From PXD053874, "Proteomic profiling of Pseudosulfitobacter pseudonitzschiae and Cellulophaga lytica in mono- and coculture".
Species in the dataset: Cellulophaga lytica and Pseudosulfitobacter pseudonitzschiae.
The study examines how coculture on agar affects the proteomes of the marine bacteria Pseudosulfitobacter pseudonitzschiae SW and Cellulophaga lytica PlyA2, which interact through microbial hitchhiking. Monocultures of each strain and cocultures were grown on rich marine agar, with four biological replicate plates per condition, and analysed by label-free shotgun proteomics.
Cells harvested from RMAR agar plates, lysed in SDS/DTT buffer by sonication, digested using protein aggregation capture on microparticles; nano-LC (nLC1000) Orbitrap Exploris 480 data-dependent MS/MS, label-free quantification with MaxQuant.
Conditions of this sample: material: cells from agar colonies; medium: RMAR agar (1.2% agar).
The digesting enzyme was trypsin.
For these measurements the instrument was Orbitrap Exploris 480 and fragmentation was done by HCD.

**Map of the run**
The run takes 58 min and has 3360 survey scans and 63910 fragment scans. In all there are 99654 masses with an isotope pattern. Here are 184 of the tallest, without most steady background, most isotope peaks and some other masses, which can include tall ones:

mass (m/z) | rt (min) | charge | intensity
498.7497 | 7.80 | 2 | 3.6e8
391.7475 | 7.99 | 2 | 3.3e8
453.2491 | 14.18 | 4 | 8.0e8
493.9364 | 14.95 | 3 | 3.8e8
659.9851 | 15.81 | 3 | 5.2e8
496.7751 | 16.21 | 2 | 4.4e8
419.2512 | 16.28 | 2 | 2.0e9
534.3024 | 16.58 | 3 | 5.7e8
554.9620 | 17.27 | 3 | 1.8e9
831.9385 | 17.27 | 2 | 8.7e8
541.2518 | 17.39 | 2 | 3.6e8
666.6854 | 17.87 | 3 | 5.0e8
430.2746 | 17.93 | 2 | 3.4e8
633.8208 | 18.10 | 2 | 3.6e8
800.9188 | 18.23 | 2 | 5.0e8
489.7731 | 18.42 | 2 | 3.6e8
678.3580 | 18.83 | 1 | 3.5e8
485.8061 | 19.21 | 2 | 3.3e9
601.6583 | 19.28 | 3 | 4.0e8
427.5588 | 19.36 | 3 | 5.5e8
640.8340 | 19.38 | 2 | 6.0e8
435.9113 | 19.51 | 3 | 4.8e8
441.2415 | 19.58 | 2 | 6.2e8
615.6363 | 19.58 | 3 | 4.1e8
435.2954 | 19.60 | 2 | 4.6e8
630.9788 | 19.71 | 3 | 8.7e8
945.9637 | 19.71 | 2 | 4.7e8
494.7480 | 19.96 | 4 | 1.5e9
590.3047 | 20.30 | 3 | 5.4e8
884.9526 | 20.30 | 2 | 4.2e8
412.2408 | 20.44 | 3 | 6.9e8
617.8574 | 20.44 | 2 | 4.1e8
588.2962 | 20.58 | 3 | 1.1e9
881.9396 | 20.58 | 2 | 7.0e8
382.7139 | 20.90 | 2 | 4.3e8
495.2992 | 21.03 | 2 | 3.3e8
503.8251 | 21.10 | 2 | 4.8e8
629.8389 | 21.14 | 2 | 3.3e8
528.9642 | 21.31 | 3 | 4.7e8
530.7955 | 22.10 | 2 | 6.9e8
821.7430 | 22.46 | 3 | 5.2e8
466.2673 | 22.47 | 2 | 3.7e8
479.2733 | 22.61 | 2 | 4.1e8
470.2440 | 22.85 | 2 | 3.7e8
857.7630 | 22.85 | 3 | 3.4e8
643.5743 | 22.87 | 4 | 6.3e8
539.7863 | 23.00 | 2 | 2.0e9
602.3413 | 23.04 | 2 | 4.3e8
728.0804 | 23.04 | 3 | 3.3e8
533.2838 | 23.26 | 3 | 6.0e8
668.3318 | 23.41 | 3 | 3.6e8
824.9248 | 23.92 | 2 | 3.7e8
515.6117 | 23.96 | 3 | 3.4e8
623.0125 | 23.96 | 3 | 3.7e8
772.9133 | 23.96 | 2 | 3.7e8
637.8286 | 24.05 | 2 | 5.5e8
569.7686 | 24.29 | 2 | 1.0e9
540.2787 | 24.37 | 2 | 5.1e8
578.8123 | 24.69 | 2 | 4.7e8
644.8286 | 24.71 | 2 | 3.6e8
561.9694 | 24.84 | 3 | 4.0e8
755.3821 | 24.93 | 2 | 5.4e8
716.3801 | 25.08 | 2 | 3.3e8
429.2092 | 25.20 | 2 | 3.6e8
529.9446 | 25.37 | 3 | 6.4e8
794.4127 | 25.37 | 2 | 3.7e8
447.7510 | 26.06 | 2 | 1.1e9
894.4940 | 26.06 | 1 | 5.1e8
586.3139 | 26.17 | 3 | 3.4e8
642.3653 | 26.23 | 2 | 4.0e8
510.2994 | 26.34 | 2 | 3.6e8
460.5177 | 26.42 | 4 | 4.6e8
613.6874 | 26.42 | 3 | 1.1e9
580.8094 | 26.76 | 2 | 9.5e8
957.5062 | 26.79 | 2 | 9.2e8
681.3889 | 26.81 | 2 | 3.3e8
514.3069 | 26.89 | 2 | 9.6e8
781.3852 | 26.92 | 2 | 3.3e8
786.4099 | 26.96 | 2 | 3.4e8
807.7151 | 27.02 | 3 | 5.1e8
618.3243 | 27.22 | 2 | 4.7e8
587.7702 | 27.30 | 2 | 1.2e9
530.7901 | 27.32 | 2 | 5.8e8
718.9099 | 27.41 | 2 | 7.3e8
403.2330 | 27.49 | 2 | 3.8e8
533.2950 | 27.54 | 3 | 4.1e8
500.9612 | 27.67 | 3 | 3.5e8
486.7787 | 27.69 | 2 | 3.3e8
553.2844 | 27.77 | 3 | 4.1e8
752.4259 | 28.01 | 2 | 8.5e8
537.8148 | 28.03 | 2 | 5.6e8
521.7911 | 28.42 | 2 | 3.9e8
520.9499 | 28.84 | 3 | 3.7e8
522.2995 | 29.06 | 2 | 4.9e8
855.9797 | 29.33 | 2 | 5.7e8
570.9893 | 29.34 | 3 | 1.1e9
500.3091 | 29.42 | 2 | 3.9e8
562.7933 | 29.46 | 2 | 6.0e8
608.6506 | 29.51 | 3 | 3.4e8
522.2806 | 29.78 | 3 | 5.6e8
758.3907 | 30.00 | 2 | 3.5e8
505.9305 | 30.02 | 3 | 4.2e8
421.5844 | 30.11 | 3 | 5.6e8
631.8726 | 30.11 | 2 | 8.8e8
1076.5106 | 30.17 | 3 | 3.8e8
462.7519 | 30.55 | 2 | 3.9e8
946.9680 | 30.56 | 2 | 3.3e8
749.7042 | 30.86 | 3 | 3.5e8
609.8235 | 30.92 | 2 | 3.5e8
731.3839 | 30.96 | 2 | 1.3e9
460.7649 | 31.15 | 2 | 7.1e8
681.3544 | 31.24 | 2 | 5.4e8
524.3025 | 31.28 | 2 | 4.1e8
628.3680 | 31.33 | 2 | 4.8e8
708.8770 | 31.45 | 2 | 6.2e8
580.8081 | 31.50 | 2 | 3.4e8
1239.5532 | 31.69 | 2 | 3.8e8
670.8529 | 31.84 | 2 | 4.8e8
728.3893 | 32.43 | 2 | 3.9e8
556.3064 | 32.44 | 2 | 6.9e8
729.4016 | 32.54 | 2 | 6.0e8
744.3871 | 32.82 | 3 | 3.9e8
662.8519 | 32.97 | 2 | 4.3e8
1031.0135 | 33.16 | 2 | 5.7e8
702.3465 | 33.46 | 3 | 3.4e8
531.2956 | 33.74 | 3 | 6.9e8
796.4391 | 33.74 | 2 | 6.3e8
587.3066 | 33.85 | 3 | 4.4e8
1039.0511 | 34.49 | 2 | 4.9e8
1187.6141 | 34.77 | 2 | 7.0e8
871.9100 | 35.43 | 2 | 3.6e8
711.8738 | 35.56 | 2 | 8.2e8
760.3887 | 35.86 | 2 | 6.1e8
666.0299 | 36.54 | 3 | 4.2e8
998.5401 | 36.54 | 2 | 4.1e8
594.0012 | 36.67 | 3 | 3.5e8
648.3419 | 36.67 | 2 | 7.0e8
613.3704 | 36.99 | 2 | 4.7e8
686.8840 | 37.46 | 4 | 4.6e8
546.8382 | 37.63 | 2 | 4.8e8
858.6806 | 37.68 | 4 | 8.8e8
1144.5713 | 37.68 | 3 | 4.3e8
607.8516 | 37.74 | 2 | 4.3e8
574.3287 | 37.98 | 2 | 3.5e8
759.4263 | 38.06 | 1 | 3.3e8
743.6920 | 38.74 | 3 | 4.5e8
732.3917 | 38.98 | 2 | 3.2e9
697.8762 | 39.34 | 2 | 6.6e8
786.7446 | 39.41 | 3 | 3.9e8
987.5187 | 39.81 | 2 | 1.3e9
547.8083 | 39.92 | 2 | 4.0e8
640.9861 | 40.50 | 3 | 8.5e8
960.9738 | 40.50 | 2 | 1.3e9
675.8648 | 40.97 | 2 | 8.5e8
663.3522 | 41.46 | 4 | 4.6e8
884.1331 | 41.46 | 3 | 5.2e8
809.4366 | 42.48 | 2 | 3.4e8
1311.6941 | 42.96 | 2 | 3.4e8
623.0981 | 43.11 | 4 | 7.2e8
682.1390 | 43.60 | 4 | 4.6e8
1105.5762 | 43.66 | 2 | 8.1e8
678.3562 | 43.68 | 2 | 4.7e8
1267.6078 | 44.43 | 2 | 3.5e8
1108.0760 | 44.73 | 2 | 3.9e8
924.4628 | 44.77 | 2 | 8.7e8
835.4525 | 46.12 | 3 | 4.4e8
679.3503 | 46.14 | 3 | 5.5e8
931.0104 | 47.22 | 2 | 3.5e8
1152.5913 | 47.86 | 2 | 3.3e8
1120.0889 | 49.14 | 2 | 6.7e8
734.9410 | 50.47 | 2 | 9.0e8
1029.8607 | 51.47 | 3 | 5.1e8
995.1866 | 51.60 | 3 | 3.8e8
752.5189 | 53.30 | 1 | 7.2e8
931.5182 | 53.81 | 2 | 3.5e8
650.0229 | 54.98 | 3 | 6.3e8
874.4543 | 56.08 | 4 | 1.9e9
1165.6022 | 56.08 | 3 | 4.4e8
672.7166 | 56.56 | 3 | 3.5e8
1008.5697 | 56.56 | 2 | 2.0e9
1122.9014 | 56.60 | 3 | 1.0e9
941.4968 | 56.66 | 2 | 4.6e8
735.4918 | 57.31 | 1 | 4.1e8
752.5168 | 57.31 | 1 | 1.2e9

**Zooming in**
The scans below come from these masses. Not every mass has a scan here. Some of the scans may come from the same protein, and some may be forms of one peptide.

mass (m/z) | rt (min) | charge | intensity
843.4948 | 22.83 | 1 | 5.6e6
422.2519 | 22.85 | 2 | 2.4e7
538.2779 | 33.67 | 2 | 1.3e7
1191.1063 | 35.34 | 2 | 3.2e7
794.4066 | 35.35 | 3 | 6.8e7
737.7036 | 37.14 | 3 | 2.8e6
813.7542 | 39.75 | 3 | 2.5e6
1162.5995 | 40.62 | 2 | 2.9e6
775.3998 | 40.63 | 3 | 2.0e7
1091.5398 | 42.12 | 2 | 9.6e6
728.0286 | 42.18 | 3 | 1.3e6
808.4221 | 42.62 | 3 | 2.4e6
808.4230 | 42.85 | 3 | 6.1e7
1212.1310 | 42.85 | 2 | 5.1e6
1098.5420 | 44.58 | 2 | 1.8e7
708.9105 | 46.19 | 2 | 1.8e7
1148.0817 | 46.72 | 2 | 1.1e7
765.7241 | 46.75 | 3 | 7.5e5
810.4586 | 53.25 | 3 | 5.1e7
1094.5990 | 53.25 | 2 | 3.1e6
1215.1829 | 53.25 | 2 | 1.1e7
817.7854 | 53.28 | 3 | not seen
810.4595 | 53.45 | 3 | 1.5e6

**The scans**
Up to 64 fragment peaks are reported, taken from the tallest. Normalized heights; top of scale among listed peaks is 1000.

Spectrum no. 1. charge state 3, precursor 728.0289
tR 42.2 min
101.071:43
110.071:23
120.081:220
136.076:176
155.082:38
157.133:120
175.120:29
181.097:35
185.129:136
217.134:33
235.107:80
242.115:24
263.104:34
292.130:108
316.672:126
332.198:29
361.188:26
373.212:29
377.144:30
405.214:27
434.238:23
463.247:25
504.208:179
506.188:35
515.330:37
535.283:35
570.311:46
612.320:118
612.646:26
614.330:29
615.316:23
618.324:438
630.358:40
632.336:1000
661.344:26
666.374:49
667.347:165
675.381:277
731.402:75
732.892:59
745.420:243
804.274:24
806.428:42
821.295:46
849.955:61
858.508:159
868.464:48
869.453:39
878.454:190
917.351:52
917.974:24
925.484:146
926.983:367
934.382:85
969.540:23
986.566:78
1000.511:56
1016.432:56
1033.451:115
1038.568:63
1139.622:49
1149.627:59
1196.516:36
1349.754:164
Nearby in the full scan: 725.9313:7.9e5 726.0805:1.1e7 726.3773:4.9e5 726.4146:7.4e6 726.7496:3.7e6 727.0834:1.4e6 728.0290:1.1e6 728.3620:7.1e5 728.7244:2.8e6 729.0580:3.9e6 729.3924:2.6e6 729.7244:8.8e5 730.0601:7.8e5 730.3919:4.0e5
Fragment assignments: imm Q (101.071) | imm F (120.081) | imm Y (136.076) | y1 (175.120) | a2 (235.107) | b2 (263.104) | internal-YQ (292.130) | y6++ (316.672) | y7++ (373.212) | b3 (377.144) | internal-YQI (405.214) | y4 (434.238) | b4 (506.188) | y5 (535.283) | y6-H2O (614.330) | y6-NH3 (615.316) | y6 (632.336) | y7 (745.420) | b7-NH3 (804.274) | b7 (821.295) | y8 (858.508) | b8-NH3 (917.351) | b8 (934.382) | y9-NH3 (969.540) | y9 (986.566) | b9-NH3 (1016.432) | b9 (1033.451) | y10 (1149.627) | b10 (1196.516)
Assignment: DFNEEGELVYQIIPTTTGR
Confidence: confident
Could also be: -
Source protein: DNA-directed RNA polymerase subunit beta' (rpoC, F0RA29)
Probably co-isolated: AIFPGSFDPLTLGHTDIINR (3+), giving b2 (185.129) | b3 (332.198) | y4 (515.330) | y5 (630.358) | y6 (731.402) | y7 (868.464) | y8 (925.484) | y9 (1038.568) | y10 (1139.622) | y12 (1349.754)

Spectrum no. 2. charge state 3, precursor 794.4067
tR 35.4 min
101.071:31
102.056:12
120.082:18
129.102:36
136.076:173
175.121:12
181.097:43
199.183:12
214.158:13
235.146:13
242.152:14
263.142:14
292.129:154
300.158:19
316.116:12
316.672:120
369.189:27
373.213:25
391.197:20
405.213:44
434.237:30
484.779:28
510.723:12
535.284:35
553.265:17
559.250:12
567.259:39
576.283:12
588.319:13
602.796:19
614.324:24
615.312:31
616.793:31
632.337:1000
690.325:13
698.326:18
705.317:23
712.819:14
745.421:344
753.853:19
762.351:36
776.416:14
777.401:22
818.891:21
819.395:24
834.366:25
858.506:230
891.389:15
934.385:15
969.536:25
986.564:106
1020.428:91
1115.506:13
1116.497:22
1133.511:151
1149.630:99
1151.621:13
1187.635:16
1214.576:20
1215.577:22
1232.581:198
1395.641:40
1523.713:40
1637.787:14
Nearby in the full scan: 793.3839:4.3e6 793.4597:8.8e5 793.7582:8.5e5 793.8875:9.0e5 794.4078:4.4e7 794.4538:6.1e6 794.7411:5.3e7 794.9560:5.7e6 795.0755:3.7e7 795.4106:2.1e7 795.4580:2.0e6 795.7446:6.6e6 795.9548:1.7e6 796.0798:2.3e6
Relative to scan 1, the neutral mass is about 199.13 Da heavier. The peaks in common include scan 1's y5, y6, y6++, y7, y7++, y8, y9 and y10. Shifted by that mass: scan 1's b3 to 576.283 (b5 here), b4 to 705.317 (b6 here), b7 to 1020.428 (b9 here), b8 to 1133.511 (b10 here), b9 to 1232.581 (b11 here).
Fragment assignments: imm Q (101.071) | imm E (102.056) | imm F (120.082) | imm Y (136.076) | y1 (175.121) | internal-VY-CO (235.146) | internal-QI (242.152) | internal-VY (263.142) | internal-YQ (292.129) | internal-GEL (300.158) | internal-EEG (316.116) | y6++ (316.672) | y7++ (373.213) | internal-KDF (391.197) | internal-YQI (405.213) | y4 (434.237) | y9-H2O++ (484.779) | b9++ (510.723) | y5 (535.284) | b5-NH3 (559.250) | b10++ (567.259) | b5 (576.283) | y6-H2O (614.324) | y6-NH3 (615.312) | b11++ (616.793) | y6 (632.337) | b12++ (698.326) | b6 (705.317) | y7 (745.421) | b13++ (762.351) | b14++ (818.891) | b14++ M+1 (819.395) | b7 (834.366) | y8 (858.506) | b8 (891.389) | y9-NH3 (969.536) | y9 (986.564) | b9 (1020.428) | b10-H2O (1115.506) | b10-NH3 (1116.497) | b10 (1133.511) | y10 (1149.630) | b11-H2O (1214.576) | b11-H2O M+1 (1215.577) | b11 (1232.581) | b12 (1395.641) | b13 (1523.713)
Assignment: AKDFNEEGELVYQIIPTTTGR
Confidence: confident
Could also be: -
Source protein: DNA-directed RNA polymerase subunit beta' (rpoC, F0RA29)

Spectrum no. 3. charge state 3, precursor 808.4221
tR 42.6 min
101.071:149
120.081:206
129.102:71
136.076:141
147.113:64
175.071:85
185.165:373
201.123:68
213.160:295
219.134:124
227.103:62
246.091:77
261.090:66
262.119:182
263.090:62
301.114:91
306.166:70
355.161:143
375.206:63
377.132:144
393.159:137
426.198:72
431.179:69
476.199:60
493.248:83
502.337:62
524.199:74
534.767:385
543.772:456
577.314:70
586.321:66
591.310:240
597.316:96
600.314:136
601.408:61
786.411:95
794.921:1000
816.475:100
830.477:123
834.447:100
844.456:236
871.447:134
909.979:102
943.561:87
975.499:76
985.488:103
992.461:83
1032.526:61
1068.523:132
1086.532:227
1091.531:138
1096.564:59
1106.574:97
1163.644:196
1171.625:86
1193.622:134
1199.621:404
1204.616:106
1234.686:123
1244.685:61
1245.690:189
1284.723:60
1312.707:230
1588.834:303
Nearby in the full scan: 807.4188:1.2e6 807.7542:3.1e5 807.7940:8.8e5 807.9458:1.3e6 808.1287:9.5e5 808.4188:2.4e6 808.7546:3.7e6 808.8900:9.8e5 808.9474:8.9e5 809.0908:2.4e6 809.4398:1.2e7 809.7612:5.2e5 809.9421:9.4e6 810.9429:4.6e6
Fragment assignments: imm Q (101.071) | imm F (120.081) | y1-H2O (129.102) | imm Y (136.076) | y1 (147.113) | a2 (185.165) | b2 (213.160) | internal-PEQ (355.161) | internal-LFN (375.206) | internal-NMM (377.132) | internal-FNM (393.159) | internal-PEQA (426.198) | internal-NMMV (476.199) | y4 (502.337) | internal-FNMM (524.199) | y5 (601.408) | y14-NH3++ (786.411) | y14++ (794.921) | y7 (830.477) | y15++ (844.456) | y16++ (909.979) | y8 (943.561) | y17++ (975.499) | y18++ (1032.526) | y10 (1163.644) | y11 (1234.686) | y14 (1588.834)
Assignment: VLFNMMVPEQAGYINDVLNKK
Confidence: confident
Could also be: -
Source protein: DNA-directed RNA polymerase subunit beta' (rpoC, F0RA29)

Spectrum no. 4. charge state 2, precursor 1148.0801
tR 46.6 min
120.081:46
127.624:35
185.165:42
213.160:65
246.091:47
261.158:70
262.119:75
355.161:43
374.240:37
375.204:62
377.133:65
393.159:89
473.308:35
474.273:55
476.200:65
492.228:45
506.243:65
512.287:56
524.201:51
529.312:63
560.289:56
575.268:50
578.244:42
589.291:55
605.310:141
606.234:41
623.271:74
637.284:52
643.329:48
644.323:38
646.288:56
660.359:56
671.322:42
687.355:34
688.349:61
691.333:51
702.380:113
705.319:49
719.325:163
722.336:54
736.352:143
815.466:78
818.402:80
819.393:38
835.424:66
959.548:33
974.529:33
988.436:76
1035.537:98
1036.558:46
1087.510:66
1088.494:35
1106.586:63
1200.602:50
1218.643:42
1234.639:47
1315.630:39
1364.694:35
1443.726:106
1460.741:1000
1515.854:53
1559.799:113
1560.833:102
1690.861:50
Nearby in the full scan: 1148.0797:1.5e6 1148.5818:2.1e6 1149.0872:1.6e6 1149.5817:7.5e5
Compared with scan 3, this peptide measures about 128.10 Da lighter. Shared peaks include scan 3's b2. Moved by the same mass: that scan's y4 to 374.240 (y3 here), y5 to 473.308 (y4 here), y7 to 702.380 (y6 here), y8 to 815.466 (y7 here), y10 to 1035.537 (y9 here).
Fragment assignments: imm F (120.081) | a2 (185.165) | b2 (213.160) | internal-NM (246.091) | y2 (261.158) | internal-FN (262.119) | internal-PEQ (355.161) | y3 (374.240) | internal-LFN (375.204) | internal-NMM (377.133) | internal-FNM (393.159) | y4 (473.308) | b4 (474.273) | internal-NMMV (476.200) | internal-LFNM (506.243) | internal-FNMM (524.201) | b5 (605.310) | internal-PEQAGY (646.288) | y6 (702.380) | b6-NH3 (719.325) | b6 (736.352) | y7 (815.466) | b7-NH3 (818.402) | b7 (835.424) | y9 (1035.537) | y10 (1106.586) | y11 (1234.639) | y13-NH3 (1443.726) | y13 (1460.741) | y14 (1559.799) | y15 (1690.861)
Assignment: VLFNMMVPEQAGYINDVLNK
Confidence: confident
Could also be: -
Source protein: DNA-directed RNA polymerase subunit beta' (rpoC, F0RA29)

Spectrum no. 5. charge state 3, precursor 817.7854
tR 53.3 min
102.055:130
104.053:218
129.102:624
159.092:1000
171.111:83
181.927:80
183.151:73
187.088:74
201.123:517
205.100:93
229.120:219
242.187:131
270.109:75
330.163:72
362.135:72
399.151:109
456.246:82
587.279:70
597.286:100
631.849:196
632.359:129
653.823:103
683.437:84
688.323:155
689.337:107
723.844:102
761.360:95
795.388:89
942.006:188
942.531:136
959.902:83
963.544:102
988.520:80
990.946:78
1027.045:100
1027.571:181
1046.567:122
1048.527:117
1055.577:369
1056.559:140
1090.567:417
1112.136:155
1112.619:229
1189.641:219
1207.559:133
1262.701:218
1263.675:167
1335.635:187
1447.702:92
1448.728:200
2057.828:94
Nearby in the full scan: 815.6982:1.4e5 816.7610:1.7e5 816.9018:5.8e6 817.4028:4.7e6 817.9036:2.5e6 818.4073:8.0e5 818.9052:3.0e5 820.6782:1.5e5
Fragment assignments: imm E (102.055) | y1-H2O (129.102) | a2 (201.123) | b2 (229.120) | y2-H2O (242.187) | b5 (456.246) | y11++ (631.849) | y17++ (942.006) | y8 (963.544) | y19++ (1027.045) | y9-H2O (1046.567) | y20++ (1055.577) | b11 (1090.567) | y21++ (1112.136) | b12 (1189.641) | y11 (1262.701)
Assignment: DIIGGILAVTDVPTTAEFLDKIK, carrying a sodium ion in place of a proton (+21.982 Da) at an undetermined site
Confidence: tentative
Could also be: -
Source protein: DNA-directed RNA polymerase subunit beta' (rpoC, F0RA29), if the peptide is right

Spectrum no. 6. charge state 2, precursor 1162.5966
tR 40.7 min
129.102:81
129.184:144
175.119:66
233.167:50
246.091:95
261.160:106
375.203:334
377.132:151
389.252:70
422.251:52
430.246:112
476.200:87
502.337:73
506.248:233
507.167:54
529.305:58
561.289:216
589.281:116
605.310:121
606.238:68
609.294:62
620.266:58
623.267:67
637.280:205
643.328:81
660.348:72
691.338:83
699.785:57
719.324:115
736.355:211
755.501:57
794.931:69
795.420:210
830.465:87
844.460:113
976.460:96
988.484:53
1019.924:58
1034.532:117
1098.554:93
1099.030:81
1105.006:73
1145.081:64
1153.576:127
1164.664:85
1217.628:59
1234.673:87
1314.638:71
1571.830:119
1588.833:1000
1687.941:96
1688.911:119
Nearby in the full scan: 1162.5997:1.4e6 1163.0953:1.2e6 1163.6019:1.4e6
Against scan 3, the neutral mass is about 99.07 Da lighter. Recurring here: that scan's y4, y7, y11, y14, y14++ and y15++.
Fragment assignments: y1-H2O (129.102) | a2 (233.167) | internal-NM (246.091) | b2 (261.160) | b3 (375.203) | internal-NMM (377.132) | y3 (389.252) | internal-NMMV (476.200) | y4 (502.337) | b4 (506.248) | a5 (609.294) | b5-NH3 (620.266) | b5 (637.280) | b6-NH3 (719.324) | b6 (736.355) | y14++ (794.931) | y7 (830.465) | y15++ (844.460) | parent-H2O++ (1153.576) | y11 (1234.673) | y14-NH3 (1571.830) | y14 (1588.833)
Assignment: LFNMMVPEQAGYINDVLNKK
Confidence: fairly confident
Could also be: -
Source protein: DNA-directed RNA polymerase subunit beta' (rpoC, F0RA29)

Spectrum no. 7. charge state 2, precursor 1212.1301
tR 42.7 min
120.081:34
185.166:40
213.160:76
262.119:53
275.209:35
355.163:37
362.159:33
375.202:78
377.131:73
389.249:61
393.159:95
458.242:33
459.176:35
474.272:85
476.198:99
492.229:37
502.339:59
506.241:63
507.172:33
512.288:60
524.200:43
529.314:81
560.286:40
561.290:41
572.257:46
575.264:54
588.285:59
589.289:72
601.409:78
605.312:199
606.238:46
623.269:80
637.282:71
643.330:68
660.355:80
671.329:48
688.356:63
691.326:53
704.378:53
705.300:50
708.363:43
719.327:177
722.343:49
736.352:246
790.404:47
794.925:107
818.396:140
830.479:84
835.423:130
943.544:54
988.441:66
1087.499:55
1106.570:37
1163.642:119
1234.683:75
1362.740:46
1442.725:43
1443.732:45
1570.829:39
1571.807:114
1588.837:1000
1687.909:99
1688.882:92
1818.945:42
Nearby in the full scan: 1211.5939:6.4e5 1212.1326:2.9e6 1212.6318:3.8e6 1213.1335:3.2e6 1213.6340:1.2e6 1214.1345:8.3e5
Same neutral mass as scan 3, in a different charge state and at about the same time. Shared peaks include scan 3's b2, y4, y5, y7, y10, y11, y14 and y14++.
Fragment assignments: imm F (120.081) | a2 (185.166) | b2 (213.160) | internal-FN (262.119) | y2 (275.209) | internal-PEQ (355.163) | internal-MMV (362.159) | internal-LFN (375.202) | internal-NMM (377.131) | y3 (389.249) | internal-FNM (393.159) | b4 (474.272) | internal-NMMV (476.198) | y4 (502.339) | internal-LFNM (506.241) | internal-FNMM (524.200) | b5-NH3 (588.285) | y5 (601.409) | b5 (605.312) | a6 (708.363) | b6-NH3 (719.327) | b6 (736.352) | y14++ (794.925) | b7-NH3 (818.396) | y7 (830.479) | b7 (835.423) | y10 (1163.642) | y11 (1234.683) | y12 (1362.740) | y14-H2O (1570.829) | y14-NH3 (1571.807) | y14 (1588.837) | y15 (1687.909) | y16 (1818.945)
Assignment: VLFNMMVPEQAGYINDVLNKK
Confidence: confident
Could also be: -
Source protein: DNA-directed RNA polymerase subunit beta' (rpoC, F0RA29)

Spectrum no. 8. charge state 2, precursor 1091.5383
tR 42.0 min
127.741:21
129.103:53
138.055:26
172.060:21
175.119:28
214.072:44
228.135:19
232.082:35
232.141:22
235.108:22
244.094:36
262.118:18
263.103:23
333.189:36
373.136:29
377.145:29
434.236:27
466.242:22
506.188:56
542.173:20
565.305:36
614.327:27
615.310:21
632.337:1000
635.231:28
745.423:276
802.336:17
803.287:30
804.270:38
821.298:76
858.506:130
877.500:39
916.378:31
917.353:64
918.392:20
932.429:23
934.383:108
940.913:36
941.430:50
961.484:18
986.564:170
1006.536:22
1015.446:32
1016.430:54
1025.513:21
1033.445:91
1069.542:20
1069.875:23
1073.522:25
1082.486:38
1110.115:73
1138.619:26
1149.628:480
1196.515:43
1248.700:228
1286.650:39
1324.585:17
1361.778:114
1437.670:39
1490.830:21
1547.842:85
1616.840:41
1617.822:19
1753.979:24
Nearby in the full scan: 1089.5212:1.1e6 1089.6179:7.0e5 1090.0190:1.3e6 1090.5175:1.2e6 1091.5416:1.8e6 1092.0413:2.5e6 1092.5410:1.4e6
Same neutral mass as scan 1, in a different charge state and at about the same time. Shared peaks include that scan's b10, y1, y4, y6, y7, y8, y9 and y10.
Fragment assignments: y1 (175.119) | y2 (232.141) | a2 (235.108) | internal-NE (244.094) | internal-FN (262.118) | b2 (263.103) | y3 (333.189) | internal-NEE (373.136) | b3 (377.145) | y4 (434.236) | b4 (506.188) | y6-H2O (614.327) | y6-NH3 (615.310) | y6 (632.337) | b5 (635.231) | y7 (745.423) | b7-H2O (803.287) | b7-NH3 (804.270) | b7 (821.298) | y8 (858.506) | b8-H2O (916.378) | b8-NH3 (917.353) | b8 (934.383) | y9 (986.564) | b9-H2O (1015.446) | b9-NH3 (1016.430) | y18-NH3++ (1025.513) | b9 (1033.445) | y10 (1149.628) | b10 (1196.515) | y11 (1248.700) | b11 (1324.585) | y12 (1361.778) | b12 (1437.670) | y13 (1490.830) | y14 (1547.842)
Assignment: DFNEEGELVYQIIPTTTGR
Confidence: confident
Could also be: -
Source protein: DNA-directed RNA polymerase subunit beta' (rpoC, F0RA29)

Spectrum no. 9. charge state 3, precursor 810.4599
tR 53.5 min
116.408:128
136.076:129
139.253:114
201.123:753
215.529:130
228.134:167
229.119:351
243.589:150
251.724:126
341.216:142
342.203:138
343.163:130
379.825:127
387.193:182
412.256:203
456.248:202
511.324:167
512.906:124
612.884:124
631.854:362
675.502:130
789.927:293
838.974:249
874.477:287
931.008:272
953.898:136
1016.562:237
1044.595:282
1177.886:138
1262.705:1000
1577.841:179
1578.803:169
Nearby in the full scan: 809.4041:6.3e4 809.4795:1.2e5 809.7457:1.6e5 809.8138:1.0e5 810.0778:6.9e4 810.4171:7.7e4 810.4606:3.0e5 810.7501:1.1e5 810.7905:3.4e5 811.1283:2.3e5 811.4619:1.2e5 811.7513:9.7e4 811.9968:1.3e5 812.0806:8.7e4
Fragment assignments: a2 (201.123) | internal-IGG (228.134) | b2 (229.119) | b3 (342.203) | b5 (456.248) | y11++ (631.854) | y15++ (838.974) | y16++ (874.477) | y17++ (931.008) | y20++ (1044.595) | y11 (1262.705) | y14 (1577.841)
Assignment: DIIGGILAVTDVPTTAEFLDKIK
Confidence: fairly confident
Could also be: -
Source protein: DNA-directed RNA polymerase subunit beta' (rpoC, F0RA29)

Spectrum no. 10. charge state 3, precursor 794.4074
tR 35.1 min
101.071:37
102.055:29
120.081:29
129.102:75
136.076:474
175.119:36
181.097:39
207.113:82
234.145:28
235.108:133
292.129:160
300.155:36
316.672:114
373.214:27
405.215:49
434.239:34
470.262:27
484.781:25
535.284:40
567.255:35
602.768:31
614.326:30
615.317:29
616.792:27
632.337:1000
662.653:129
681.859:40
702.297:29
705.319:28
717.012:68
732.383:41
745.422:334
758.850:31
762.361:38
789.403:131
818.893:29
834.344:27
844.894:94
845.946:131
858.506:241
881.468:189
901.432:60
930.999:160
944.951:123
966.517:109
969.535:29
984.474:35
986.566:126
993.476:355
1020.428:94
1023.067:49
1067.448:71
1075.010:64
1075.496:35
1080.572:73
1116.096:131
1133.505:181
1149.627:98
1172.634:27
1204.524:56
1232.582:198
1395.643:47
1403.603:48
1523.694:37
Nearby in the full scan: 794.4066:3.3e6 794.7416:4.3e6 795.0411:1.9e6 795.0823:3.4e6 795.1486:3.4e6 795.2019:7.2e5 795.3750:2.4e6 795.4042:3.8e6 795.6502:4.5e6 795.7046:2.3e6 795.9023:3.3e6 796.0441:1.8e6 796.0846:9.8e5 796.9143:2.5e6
Same precursor as scan 2 and at about the same time. The peaks in common include that scan's y5, y6, y6++, y7, y7++, y8, y9 and y10.
Fragment assignments: imm Q (101.071) | imm E (102.055) | imm F (120.081) | imm Y (136.076) | y1 (175.119) | internal-YQ (292.129) | internal-GEL (300.155) | y6++ (316.672) | y7++ (373.214) | internal-YQI (405.215) | y4 (434.239) | y9-H2O++ (484.781) | y5 (535.284) | b10++ (567.255) | y6-H2O (614.326) | b11++ (616.792) | y6 (632.337) | b6 (705.319) | y7 (745.422) | b13++ (762.361) | b14++ (818.893) | y8 (858.506) | y9-NH3 (969.535) | y9 (986.566) | b9 (1020.428) | b10 (1133.505) | y10 (1149.627) | b11 (1232.582) | b12 (1395.643) | b13 (1523.694)
Assignment: AKDFNEEGELVYQIIPTTTGR
Confidence: confident
Could also be: -
Source protein: DNA-directed RNA polymerase subunit beta' (rpoC, F0RA29)

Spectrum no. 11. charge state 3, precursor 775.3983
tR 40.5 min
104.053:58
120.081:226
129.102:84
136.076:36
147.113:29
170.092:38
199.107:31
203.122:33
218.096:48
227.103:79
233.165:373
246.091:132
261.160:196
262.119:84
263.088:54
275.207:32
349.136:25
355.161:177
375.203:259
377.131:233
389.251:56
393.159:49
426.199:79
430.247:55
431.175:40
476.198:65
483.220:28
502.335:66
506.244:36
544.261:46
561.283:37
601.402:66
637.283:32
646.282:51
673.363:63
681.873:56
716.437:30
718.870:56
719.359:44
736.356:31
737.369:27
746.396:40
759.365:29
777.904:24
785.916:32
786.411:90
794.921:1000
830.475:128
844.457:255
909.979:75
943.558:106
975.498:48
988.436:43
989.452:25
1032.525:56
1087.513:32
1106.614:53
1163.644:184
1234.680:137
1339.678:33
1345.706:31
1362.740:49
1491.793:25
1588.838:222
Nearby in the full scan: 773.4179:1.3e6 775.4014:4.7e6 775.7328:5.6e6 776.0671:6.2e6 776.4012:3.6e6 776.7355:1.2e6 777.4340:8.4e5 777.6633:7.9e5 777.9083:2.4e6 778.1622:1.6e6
The same neutral mass as scan 6, at another charge and at about the same time. Shared peaks include that scan's b6, y3, y4, y7, y11, y14, y14++ and y15++.
Fragment assignments: imm M (104.053) | imm F (120.081) | y1-H2O (129.102) | imm Y (136.076) | y1 (147.113) | internal-PE-CO (199.107) | internal-NM-CO (218.096) | internal-PE (227.103) | a2 (233.165) | internal-NM (246.091) | b2 (261.160) | internal-FN (262.119) | internal-MM (263.088) | y2 (275.207) | internal-PEQ (355.161) | b3 (375.203) | internal-NMM (377.131) | y3 (389.251) | internal-FNM (393.159) | internal-PEQA (426.199) | internal-NMMV (476.198) | internal-PEQAG (483.220) | y4 (502.335) | b4 (506.244) | y5 (601.402) | b5 (637.283) | internal-PEQAGY (646.282) | y12-NH3++ (673.363) | y12++ (681.873) | y6 (716.437) | b6 (736.356) | y13++ (746.396) | y14-H2O++ (785.916) | y14-NH3++ (786.411) | y14++ (794.921) | y7 (830.475) | y15++ (844.457) | y16++ (909.979) | y8 (943.558) | y17++ (975.498) | y18++ (1032.525) | y9 (1106.614) | y10 (1163.644) | y11 (1234.680) | y12-NH3 (1345.706) | y12 (1362.740) | y13 (1491.793) | y14 (1588.838)
Assignment: LFNMMVPEQAGYINDVLNKK
Confidence: confident
Could also be: -
Source protein: DNA-directed RNA polymerase subunit beta' (rpoC, F0RA29)

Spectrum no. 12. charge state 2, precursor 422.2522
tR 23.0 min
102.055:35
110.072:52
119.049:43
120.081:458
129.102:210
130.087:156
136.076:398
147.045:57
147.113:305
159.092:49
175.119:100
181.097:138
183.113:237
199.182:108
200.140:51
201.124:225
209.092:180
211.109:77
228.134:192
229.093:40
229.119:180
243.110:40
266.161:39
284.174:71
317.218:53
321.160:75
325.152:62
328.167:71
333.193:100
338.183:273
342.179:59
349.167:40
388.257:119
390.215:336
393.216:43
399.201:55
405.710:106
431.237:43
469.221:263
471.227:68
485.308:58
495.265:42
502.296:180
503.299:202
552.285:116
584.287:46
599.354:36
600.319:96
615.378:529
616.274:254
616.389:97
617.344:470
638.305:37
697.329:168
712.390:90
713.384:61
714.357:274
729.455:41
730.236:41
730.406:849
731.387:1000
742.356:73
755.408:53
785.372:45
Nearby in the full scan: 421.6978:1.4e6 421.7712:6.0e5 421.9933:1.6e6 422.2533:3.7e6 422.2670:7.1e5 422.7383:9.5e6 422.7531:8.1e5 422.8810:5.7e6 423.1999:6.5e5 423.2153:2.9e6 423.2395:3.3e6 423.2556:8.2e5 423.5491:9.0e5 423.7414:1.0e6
Fragment assignments: y1-H2O (129.102) | y1-NH3 (130.087) | y1 (147.113) | a2 (201.124) | b2-H2O (211.109) | b2 (229.119) | internal-NAG (243.110) | y3 (317.218) | y4 (388.257) | y5 (502.296) | y6 (615.378) | y7-H2O (712.390) | y7-NH3 (713.384) | y7 (730.406)
Assignment: LDLNAGIK
Confidence: confident
Could also be: -
Source protein: DNA-directed RNA polymerase subunit beta' (rpoC, F0RA29)
Probably co-isolated: LNNLGWK (2+), giving b2 (228.134) | y2 (333.193) | b3 (342.179) | y3 (390.215) | y4 (503.299) | y5 (617.344) | y6 (731.387)

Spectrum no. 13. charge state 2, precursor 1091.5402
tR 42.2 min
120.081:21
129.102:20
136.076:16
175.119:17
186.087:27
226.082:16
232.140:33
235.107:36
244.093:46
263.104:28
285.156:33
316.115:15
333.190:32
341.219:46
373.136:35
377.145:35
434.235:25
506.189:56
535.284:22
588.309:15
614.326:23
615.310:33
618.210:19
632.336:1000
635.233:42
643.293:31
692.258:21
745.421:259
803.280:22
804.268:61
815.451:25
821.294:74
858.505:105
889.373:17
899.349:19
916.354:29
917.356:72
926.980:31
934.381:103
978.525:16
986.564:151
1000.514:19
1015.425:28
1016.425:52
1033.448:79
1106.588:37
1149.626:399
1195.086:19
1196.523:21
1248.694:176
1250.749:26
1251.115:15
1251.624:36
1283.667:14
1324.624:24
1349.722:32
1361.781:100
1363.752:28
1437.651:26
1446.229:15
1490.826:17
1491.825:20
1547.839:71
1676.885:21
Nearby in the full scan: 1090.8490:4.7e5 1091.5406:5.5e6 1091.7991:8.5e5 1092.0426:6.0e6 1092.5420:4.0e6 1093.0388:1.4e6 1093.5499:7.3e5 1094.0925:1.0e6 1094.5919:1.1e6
Same neutral mass as scan 1, at another charge and at about the same time. Recurring here: scan 1's y1, y4, y5, y6, y7, y8, y9 and y10.
Fragment assignments: imm F (120.081) | imm Y (136.076) | y1 (175.119) | internal-NE-H2O (226.082) | y2 (232.140) | a2 (235.107) | internal-NE (244.093) | b2 (263.104) | internal-EEG (316.115) | y3 (333.190) | internal-NEE (373.136) | b3 (377.145) | y4 (434.235) | b4 (506.189) | y5 (535.284) | y6-H2O (614.326) | y6-NH3 (615.310) | b5-NH3 (618.210) | y6 (632.336) | b5 (635.233) | b6 (692.258) | y7 (745.421) | b7-H2O (803.280) | b7-NH3 (804.268) | b7 (821.294) | y8 (858.505) | b8-NH3 (917.356) | b8 (934.381) | y9 (986.564) | b9-NH3 (1016.425) | b9 (1033.448) | y10 (1149.626) | y11 (1248.694) | y12 (1361.781) | b12 (1437.651) | y13 (1490.826) | y13 M+1 (1491.825) | y14 (1547.839) | y15 (1676.885)
Assignment: DFNEEGELVYQIIPTTTGR
Confidence: confident
Could also be: -
Source protein: DNA-directed RNA polymerase subunit beta' (rpoC, F0RA29)

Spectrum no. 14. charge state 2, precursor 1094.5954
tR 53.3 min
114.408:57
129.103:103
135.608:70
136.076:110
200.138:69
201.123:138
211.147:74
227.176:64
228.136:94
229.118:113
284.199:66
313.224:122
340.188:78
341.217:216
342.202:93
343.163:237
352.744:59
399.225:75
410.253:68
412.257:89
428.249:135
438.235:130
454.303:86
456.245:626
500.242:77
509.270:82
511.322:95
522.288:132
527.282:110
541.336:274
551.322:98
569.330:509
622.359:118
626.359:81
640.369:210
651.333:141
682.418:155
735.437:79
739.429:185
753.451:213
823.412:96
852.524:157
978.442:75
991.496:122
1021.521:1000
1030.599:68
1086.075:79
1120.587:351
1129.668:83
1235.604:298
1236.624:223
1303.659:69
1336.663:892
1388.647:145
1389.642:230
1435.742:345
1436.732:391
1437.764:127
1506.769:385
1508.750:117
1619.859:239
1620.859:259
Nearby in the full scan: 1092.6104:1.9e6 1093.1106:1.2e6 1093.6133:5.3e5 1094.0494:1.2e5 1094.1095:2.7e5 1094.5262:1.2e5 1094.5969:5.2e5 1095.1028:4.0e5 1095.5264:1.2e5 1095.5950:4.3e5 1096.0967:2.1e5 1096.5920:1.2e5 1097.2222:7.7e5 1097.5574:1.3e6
Relative to scan 9, this peptide measures about 241.18 Da lighter. The peaks in common include scan 9's b2, b3 and b5. Shifted by that mass: scan 9's y11 to 1021.521 (y9 here), y14 to 1336.663 (y12 here).
Fragment assignments: y1-H2O (129.103) | a2 (201.123) | internal-II (227.176) | internal-IGG (228.136) | b2 (229.118) | internal-IIG (284.199) | internal-IIGG (341.217) | b3 (342.202) | b4 (399.225) | a5 (428.249) | b5-H2O (438.235) | b5 (456.245) | y4 (522.288) | a6 (541.336) | b6-H2O (551.322) | b6 (569.330) | y5 (651.333) | b7 (682.418) | b8-H2O (735.437) | b8 (753.451) | y7 (823.412) | b9 (852.524) | y9 (1021.521) | parent-NH3++ (1086.075) | y10 (1120.587) | y11 (1235.604) | y12 (1336.663) | y13 (1435.742) | y14 (1506.769) | y15 (1619.859) | y15 M+1 (1620.859)
Assignment: DIIGGILAVTDVPTTAEFLDK
Confidence: confident
Could also be: -
Source protein: DNA-directed RNA polymerase subunit beta' (rpoC, F0RA29)

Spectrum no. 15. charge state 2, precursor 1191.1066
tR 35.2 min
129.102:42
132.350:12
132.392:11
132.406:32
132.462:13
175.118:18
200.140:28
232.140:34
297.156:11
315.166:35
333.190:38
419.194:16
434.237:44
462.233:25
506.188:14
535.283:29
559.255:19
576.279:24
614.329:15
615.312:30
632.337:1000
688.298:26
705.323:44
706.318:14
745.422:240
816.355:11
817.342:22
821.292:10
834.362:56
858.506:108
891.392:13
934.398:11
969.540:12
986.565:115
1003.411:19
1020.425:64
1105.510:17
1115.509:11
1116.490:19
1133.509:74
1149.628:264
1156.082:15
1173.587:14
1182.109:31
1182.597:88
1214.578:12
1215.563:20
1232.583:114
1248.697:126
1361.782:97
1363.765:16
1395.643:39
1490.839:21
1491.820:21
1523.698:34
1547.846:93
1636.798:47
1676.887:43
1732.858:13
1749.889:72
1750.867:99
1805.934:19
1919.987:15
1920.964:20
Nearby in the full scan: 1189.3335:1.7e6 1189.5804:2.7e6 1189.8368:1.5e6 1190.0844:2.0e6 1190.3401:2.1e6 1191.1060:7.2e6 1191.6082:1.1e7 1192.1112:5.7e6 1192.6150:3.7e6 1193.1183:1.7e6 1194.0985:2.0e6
The same neutral mass as scan 2, in a different charge state and at about the same time. The peaks in common include scan 2's y1, y4, y5, y6, y7, y8, y9 and y10.
Fragment assignments: y1 (175.118) | b2 (200.140) | y2 (232.140) | b3-H2O (297.156) | b3 (315.166) | y3 (333.190) | y4 (434.237) | b4 (462.233) | internal-DFNE (506.188) | y5 (535.283) | b5-NH3 (559.255) | b5 (576.279) | y6-H2O (614.329) | y6-NH3 (615.312) | y6 (632.337) | b6-NH3 (688.298) | b6 (705.323) | y7 (745.422) | b7-H2O (816.355) | b7-NH3 (817.342) | b7 (834.362) | y8 (858.506) | b8 (891.392) | y9-NH3 (969.540) | y9 (986.565) | b9-NH3 (1003.411) | b9 (1020.425) | b10-H2O (1115.509) | b10-NH3 (1116.490) | b10 (1133.509) | y10 (1149.628) | parent-H2O++ (1182.109) | parent-NH3++ (1182.597) | b11-H2O (1214.578) | b11-NH3 (1215.563) | b11 (1232.583) | y11 (1248.697) | y12 (1361.782) | b12 (1395.643) | y13 (1490.839) | b13 (1523.698) | y14 (1547.846) | b14 (1636.798) | y15 (1676.887) | b15-NH3 (1732.858) | b15 (1749.889) | y16 (1805.934) | y17 (1919.987)
Assignment: AKDFNEEGELVYQIIPTTTGR
Confidence: confident
Could also be: -
Source protein: DNA-directed RNA polymerase subunit beta' (rpoC, F0RA29)

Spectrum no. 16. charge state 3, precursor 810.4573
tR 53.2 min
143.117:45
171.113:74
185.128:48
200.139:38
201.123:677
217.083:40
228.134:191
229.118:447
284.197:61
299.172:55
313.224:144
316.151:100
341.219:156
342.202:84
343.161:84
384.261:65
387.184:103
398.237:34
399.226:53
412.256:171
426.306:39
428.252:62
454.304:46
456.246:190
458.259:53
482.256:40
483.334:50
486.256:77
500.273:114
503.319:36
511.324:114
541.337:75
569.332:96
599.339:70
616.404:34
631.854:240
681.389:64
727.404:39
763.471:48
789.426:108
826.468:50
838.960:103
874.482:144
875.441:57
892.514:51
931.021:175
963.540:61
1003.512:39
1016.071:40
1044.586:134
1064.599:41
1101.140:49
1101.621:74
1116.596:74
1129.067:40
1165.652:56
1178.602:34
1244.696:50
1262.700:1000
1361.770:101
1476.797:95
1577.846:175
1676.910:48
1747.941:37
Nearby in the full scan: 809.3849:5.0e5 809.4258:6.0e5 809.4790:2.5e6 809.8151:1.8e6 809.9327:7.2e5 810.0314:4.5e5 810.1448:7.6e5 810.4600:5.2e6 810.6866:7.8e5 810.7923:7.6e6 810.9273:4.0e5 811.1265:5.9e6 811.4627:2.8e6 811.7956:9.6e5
The same precursor as scan 9 and at about the same time. Recurring here: scan 9's b5, y11, y11++, y14, y15++, y16++, y17++ and y20++.
Fragment assignments: internal-IG-CO (143.117) | internal-IG (171.113) | internal-LA (185.128) | a2 (201.123) | internal-TD (217.083) | internal-IGG (228.134) | b2 (229.118) | internal-IIG (284.197) | internal-VTD (316.151) | internal-IIGG (341.219) | b3 (342.202) | b4 (399.226) | a5 (428.252) | b5 (456.246) | y4 (503.319) | a6 (541.337) | b6 (569.332) | y5 (616.404) | y11++ (631.854) | y12++ (681.389) | y6 (763.471) | y14++ (789.426) | y15++ (838.960) | y16++ (874.482) | y7 (892.514) | y17++ (931.021) | y19++ (1016.071) | y20++ (1044.586) | y9 (1064.599) | y10 (1165.652) | y11-H2O (1244.696) | y11 (1262.700) | y12 (1361.770) | y13 (1476.797) | y14 (1577.846) | y15 (1676.910) | y16 (1747.941)
Assignment: DIIGGILAVTDVPTTAEFLDKIK
Confidence: confident
Could also be: -
Source protein: DNA-directed RNA polymerase subunit beta' (rpoC, F0RA29)

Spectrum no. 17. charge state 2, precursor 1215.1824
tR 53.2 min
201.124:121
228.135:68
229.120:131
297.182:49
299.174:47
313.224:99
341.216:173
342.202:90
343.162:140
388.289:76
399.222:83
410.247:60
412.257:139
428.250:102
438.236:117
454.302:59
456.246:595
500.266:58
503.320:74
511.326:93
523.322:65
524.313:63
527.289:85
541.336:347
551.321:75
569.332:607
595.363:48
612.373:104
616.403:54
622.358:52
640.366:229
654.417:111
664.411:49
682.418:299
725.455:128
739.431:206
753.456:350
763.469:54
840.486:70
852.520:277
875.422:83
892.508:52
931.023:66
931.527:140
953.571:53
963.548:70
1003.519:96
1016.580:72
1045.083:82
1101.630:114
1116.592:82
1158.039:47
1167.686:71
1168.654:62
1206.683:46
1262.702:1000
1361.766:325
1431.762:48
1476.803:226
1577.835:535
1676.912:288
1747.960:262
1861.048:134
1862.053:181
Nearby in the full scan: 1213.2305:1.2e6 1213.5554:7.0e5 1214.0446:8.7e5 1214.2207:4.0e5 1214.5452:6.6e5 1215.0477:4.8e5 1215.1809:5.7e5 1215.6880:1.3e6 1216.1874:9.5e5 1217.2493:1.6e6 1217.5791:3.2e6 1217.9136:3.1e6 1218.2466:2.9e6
The same neutral mass as scan 16, at another charge and at about the same time. Shared peaks include scan 16's y7, y11, y12, y13, y14, y15, y16 and y17++.
Fragment assignments: a2 (201.124) | internal-IGG (228.135) | b2 (229.120) | internal-IIGG (341.216) | b3 (342.202) | y3 (388.289) | b4 (399.222) | a5 (428.250) | b5-H2O (438.236) | b5 (456.246) | y4 (503.320) | a6 (541.336) | b6-H2O (551.321) | b6 (569.332) | y5 (616.403) | a7 (654.417) | b7-H2O (664.411) | b7 (682.418) | a8 (725.455) | b8 (753.456) | y6 (763.469) | b9 (852.520) | y7 (892.508) | y17++ (931.023) | y17++ M+1 (931.527) | b10 (953.571) | y8 (963.548) | parent-NH3++ (1206.683) | y11 (1262.702) | y12 (1361.766) | y13 (1476.803) | y14 (1577.835) | y15 (1676.912) | y16 (1747.960) | y17 (1861.048) | y17 M+1 (1862.053)
Assignment: DIIGGILAVTDVPTTAEFLDKIK
Confidence: confident
Could also be: -
Source protein: DNA-directed RNA polymerase subunit beta' (rpoC, F0RA29)

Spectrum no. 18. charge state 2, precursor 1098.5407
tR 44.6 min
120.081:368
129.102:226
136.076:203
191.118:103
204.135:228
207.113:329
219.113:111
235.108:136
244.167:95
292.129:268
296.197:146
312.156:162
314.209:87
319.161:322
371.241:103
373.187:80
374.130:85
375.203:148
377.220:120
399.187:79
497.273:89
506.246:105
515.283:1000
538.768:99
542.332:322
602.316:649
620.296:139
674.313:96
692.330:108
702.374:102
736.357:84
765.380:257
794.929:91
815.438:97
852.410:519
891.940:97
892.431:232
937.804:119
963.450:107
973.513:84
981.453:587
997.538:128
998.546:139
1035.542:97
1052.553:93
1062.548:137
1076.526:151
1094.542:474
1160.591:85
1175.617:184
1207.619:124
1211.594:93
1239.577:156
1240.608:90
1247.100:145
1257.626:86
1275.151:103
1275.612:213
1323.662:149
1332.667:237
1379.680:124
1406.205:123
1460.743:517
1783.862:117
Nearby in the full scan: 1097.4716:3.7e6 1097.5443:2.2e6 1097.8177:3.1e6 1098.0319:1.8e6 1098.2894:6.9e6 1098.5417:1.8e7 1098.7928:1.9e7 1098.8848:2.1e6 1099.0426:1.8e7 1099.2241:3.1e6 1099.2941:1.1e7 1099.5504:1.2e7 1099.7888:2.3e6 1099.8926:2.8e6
Relative to scan 4, this peptide measures about 99.08 Da lighter. Recurring here: scan 4's y6, y9 and y13. Moved by the same mass: that scan's b4 to 375.203 (b3 here), b7 to 736.357 (b6 here).
Fragment assignments: imm F (120.081) | y1-H2O (129.102) | imm Y (136.076) | b3 (375.203) | b4 (506.246) | y6 (702.374) | b6 (736.357) | y9 (1035.542) | y13 (1460.743)
Assignment: LFNMMVPEQAGYINDVLNK
Confidence: tentative
Could also be: -
Source protein: DNA-directed RNA polymerase subunit beta' (rpoC, F0RA29), if the peptide is right

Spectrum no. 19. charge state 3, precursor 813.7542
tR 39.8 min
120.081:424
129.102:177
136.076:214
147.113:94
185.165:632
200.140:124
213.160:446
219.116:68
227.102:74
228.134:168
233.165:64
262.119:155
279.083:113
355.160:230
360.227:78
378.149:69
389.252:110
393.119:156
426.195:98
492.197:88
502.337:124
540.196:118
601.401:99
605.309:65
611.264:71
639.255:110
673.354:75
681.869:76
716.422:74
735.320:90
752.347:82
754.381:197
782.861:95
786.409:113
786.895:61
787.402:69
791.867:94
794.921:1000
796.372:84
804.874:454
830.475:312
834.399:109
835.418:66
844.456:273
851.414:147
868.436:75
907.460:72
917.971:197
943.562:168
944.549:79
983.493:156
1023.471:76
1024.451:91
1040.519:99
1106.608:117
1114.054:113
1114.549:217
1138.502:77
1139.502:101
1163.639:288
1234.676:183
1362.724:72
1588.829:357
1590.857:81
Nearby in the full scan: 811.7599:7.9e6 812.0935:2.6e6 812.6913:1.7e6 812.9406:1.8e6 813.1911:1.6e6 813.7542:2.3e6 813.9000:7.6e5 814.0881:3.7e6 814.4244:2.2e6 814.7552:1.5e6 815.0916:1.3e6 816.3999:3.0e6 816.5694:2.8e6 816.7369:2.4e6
Relative to scan 7, this peptide measures about 16.00 Da heavier. Recurring here: scan 7's y4, y5, y7, y10, y11, y12, y14 and y14++. Shifted by that mass: that scan's b6 to 752.347, b7 to 851.414.
Fragment assignments: imm F (120.081) | y1-H2O (129.102) | imm Y (136.076) | y1 (147.113) | a2 (185.165) | internal-IN-CO (200.140) | b2 (213.160) | internal-PE (227.102) | internal-IN (228.134) | internal-FN (262.119) | internal-MM(+15.99) (279.083) | internal-PEQ (355.160) | b3 (360.227) | internal-MM(+15.99)V (378.149) | y3 (389.252) | internal-PEQA (426.195) | internal-NMM(+15.99)V (492.197) | y4 (502.337) | internal-FNMM(+15.99) (540.196) | y5 (601.401) | b5 (605.309) | y12-NH3++ (673.354) | y12++ (681.869) | y6 (716.422) | b6-NH3 (735.320) | b6 (752.347) | y14-NH3++ (786.409) | y14++ (794.921) | y7 (830.475) | b7-NH3 (834.399) | y15++ (844.456) | b7 (851.414) | y16++ (917.971) | y8 (943.562) | y17++ (983.493) | y18++ (1040.519) | y9 (1106.608) | y19++ (1114.054) | y19++ M+1 (1114.549) | y10 (1163.639) | y11 (1234.676) | y12 (1362.724) | y14 (1588.829)
Assignment: VLFNMM(+15.99)VPEQAGYINDVLNKK
Confidence: confident
Could also be: -
Source protein: DNA-directed RNA polymerase subunit beta' (rpoC, F0RA29)

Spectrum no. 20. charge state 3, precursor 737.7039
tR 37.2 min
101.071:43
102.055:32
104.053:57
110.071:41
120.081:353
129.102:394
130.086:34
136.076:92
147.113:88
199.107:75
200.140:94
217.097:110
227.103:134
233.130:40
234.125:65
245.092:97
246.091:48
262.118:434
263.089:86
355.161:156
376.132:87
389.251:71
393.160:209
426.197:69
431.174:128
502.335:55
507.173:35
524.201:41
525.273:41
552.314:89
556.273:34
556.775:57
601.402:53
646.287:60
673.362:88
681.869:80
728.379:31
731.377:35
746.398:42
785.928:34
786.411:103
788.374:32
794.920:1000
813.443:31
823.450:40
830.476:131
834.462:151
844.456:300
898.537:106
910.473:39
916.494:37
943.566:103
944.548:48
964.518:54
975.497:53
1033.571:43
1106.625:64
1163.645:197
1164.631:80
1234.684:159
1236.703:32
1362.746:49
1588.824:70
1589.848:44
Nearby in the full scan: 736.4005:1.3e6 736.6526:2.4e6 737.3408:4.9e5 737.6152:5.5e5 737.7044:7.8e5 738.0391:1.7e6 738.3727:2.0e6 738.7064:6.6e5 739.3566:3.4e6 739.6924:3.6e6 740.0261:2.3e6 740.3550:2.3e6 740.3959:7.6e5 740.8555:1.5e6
Relative to scan 11, this peptide measures about 113.08 Da lighter. The peaks in common include that scan's y11, y12, y12++, y13++, y14, y14++, y15++ and y17++. Shifted by that mass: scan 11's b3 to 262.118 (b2 here), b4 to 393.160 (b3 here), b5 to 524.201 (b4 here).
Fragment assignments: imm Q (101.071) | imm E (102.055) | imm M (104.053) | imm F (120.081) | y1-H2O (129.102) | y1-NH3 (130.086) | imm Y (136.076) | y1 (147.113) | internal-PE-CO (199.107) | internal-PE (227.103) | a2 (234.125) | b2-NH3 (245.092) | internal-NM (246.091) | b2 (262.118) | internal-MM (263.089) | internal-PEQ (355.161) | b3-NH3 (376.132) | y3 (389.251) | b3 (393.160) | internal-PEQA (426.197) | y4 (502.335) | b4-NH3 (507.173) | b4 (524.201) | y5 (601.402) | internal-PEQAGY (646.287) | y12-NH3++ (673.362) | y12++ (681.869) | y13++ (746.398) | y14-NH3++ (786.411) | y14++ (794.920) | y7-NH3 (813.443) | y7 (830.476) | y15++ (844.456) | y8 (943.566) | y17++ (975.497) | y9 (1106.625) | y10 (1163.645) | y11 (1234.684) | y12 (1362.746) | y14 (1588.824)
Assignment: FNMMVPEQAGYINDVLNKK
Confidence: confident
Could also be: -
Source protein: DNA-directed RNA polymerase subunit beta' (rpoC, F0RA29)

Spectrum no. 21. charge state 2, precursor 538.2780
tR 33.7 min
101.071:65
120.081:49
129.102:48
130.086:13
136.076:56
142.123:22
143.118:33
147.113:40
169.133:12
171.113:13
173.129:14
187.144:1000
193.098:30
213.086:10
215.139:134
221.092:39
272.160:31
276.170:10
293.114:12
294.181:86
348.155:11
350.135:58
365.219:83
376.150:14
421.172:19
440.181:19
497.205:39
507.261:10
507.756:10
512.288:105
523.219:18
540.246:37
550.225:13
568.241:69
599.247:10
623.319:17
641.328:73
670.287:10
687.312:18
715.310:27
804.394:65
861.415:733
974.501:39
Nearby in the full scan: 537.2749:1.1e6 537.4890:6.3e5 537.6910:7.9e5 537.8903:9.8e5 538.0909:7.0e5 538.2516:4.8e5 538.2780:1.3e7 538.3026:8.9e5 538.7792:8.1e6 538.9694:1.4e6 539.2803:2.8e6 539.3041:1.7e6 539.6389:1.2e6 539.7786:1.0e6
Fragment assignments: imm F (120.081) | y1-H2O (129.102) | y1-NH3 (130.086) | imm Y (136.076) | internal-LG-CO (143.118) | y1 (147.113) | internal-LG (171.113) | a2 (187.144) | internal-GY-CO (193.098) | b2 (215.139) | internal-GY (221.092) | b3 (272.160) | y2-H2O (276.170) | internal-YE (293.114) | y2 (294.181) | internal-EFA (348.155) | internal-GYE (350.135) | y3 (365.219) | internal-YEF (440.181) | internal-GYEF (497.205) | y4 (512.288) | y5-H2O (623.319) | y5 (641.328) | y6 (804.394) | y7 (861.415) | y8 (974.501)
Assignment: TLGYEFAFK
Confidence: confident
Could also be: -
Source protein: DNA-directed RNA polymerase subunit beta' (rpoC, F0RA29)

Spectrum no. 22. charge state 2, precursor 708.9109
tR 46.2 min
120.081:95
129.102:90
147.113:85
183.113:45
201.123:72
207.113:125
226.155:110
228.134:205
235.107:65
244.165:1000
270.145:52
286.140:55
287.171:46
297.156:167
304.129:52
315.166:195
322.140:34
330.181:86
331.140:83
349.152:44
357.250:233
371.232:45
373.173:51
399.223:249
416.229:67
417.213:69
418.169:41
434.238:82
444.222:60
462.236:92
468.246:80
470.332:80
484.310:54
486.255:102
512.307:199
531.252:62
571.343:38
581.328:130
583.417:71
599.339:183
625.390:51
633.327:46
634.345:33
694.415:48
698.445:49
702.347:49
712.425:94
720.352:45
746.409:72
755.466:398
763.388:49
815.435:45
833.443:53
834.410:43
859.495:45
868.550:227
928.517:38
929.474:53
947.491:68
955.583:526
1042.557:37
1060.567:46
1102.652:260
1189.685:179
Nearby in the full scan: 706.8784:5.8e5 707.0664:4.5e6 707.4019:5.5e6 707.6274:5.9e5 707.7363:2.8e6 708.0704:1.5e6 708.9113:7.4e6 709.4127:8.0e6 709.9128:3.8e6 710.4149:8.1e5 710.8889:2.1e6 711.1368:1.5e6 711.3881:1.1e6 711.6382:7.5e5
Fragment assignments: imm F (120.081) | y1-H2O (129.102) | y1 (147.113) | internal-LS-H2O (183.113) | internal-LS (201.123) | internal-SF-CO (207.113) | y2-H2O (226.155) | b3 (228.134) | internal-SF (235.107) | y2 (244.165) | internal-LGD (286.140) | a4 (287.171) | b4-H2O (297.156) | internal-SFS-H2O (304.129) | b4 (315.166) | internal-SFS (322.140) | y3 (357.250) | internal-SLGD (373.173) | internal-LGDI (399.223) | a5 (434.238) | b5-H2O (444.222) | b5 (462.236) | y4 (470.332) | b6-H2O (531.252) | y5 (583.417) | y6 (698.445) | y7 (755.466) | y8 (868.550) | b10-H2O (929.474) | b10 (947.491) | y9 (955.583) | b11-H2O (1042.557) | b11 (1060.567) | y10 (1102.652) | y11 (1189.685)
Assignment: GGLSFSLGDIIIPK
Confidence: confident
Could also be: -
Source protein: DNA-directed RNA polymerase subunit beta' (rpoC, F0RA29)

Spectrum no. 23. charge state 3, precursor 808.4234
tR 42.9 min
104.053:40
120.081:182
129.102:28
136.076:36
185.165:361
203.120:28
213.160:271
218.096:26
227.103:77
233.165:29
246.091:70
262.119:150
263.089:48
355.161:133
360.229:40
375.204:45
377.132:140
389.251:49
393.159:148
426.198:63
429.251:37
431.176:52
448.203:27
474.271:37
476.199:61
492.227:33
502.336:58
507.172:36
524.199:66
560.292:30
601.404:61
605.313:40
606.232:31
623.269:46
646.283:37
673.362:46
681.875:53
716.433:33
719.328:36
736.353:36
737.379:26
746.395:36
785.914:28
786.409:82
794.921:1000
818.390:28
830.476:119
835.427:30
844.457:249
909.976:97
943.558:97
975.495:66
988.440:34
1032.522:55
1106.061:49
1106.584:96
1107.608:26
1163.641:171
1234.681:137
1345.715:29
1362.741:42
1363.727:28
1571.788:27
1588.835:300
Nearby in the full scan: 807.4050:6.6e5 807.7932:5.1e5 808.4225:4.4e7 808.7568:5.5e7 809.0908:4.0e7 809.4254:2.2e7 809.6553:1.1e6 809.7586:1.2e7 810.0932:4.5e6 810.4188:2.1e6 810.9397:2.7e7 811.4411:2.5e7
Same neutral mass as scan 7, in a different charge state and at about the same time. Shared peaks include that scan's y4, y5, y7, y10, y11, y12, y14 and y14++.
Fragment assignments: imm M (104.053) | imm F (120.081) | y1-H2O (129.102) | imm Y (136.076) | a2 (185.165) | b2 (213.160) | internal-NM-CO (218.096) | internal-PE (227.103) | internal-NM (246.091) | internal-FN (262.119) | internal-MM (263.089) | internal-PEQ (355.161) | b3 (360.229) | internal-LFN (375.204) | internal-NMM (377.132) | y3 (389.251) | internal-FNM (393.159) | internal-PEQA (426.198) | b4 (474.271) | internal-NMMV (476.199) | y4 (502.336) | internal-FNMM (524.199) | y5 (601.404) | b5 (605.313) | internal-PEQAGY (646.283) | y12-NH3++ (673.362) | y12++ (681.875) | y6 (716.433) | b6-NH3 (719.328) | b6 (736.353) | y13++ (746.395) | y14-H2O++ (785.914) | y14-NH3++ (786.409) | y14++ (794.921) | b7-NH3 (818.390) | y7 (830.476) | b7 (835.427) | y15++ (844.457) | y16++ (909.976) | y8 (943.558) | y17++ (975.495) | y18++ (1032.522) | y19++ (1106.061) | y10 (1163.641) | y11 (1234.681) | y12-NH3 (1345.715) | y12 (1362.741) | y14 (1588.835)
Assignment: VLFNMMVPEQAGYINDVLNKK
Confidence: confident
Could also be: -
Source protein: DNA-directed RNA polymerase subunit beta' (rpoC, F0RA29)

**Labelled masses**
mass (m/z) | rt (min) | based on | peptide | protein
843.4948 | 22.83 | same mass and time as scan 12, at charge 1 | LDLNAGIK | rpoC
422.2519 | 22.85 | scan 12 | LDLNAGIK | rpoC
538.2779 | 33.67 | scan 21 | TLGYEFAFK | rpoC
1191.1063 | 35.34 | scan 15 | AKDFNEEGELVYQIIPTTTGR | rpoC
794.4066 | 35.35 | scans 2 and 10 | AKDFNEEGELVYQIIPTTTGR | rpoC
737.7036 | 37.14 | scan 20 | FNMMVPEQAGYINDVLNKK | rpoC
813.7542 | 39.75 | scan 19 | VLFNMM(+15.99)VPEQAGYINDVLNKK | rpoC
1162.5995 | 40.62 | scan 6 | LFNMMVPEQAGYINDVLNKK | rpoC
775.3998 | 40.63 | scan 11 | LFNMMVPEQAGYINDVLNKK | rpoC
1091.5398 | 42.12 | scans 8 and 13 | DFNEEGELVYQIIPTTTGR | rpoC
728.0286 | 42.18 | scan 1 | DFNEEGELVYQIIPTTTGR | rpoC
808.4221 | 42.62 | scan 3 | VLFNMMVPEQAGYINDVLNKK | rpoC
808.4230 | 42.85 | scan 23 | VLFNMMVPEQAGYINDVLNKK | rpoC
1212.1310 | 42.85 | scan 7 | VLFNMMVPEQAGYINDVLNKK | rpoC
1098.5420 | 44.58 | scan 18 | LFNMMVPEQAGYINDVLNK (uncertain) | rpoC, if the peptide is right
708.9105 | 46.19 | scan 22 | GGLSFSLGDIIIPK | rpoC
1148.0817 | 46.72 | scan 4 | VLFNMMVPEQAGYINDVLNK | rpoC
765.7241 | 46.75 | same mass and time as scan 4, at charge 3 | VLFNMMVPEQAGYINDVLNK | rpoC
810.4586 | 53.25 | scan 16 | DIIGGILAVTDVPTTAEFLDKIK | rpoC
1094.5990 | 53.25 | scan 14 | DIIGGILAVTDVPTTAEFLDK | rpoC
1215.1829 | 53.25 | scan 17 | DIIGGILAVTDVPTTAEFLDKIK | rpoC
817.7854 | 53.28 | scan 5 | DIIGGILAVTDVPTTAEFLDKIK and a sodium ion in place of a proton (+21.982 Da), position not fixed by the fragments (only a guess) | rpoC, if the peptide is right
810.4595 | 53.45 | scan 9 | DIIGGILAVTDVPTTAEFLDKIK | rpoC

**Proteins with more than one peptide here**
- Scans 1, 2, 3, 4, 6, 7, 8, 9, 10, 11, 12, 13, 14, 15, 16, 17, 19, 20, 21, 22 and 23: 11 peptides of DNA-directed RNA polymerase subunit beta' (rpoC, F0RA29). These scans cover residues 564-571, 574-615 and 619-664 of its 1432 residues. Scans 5 and 18 may belong here too.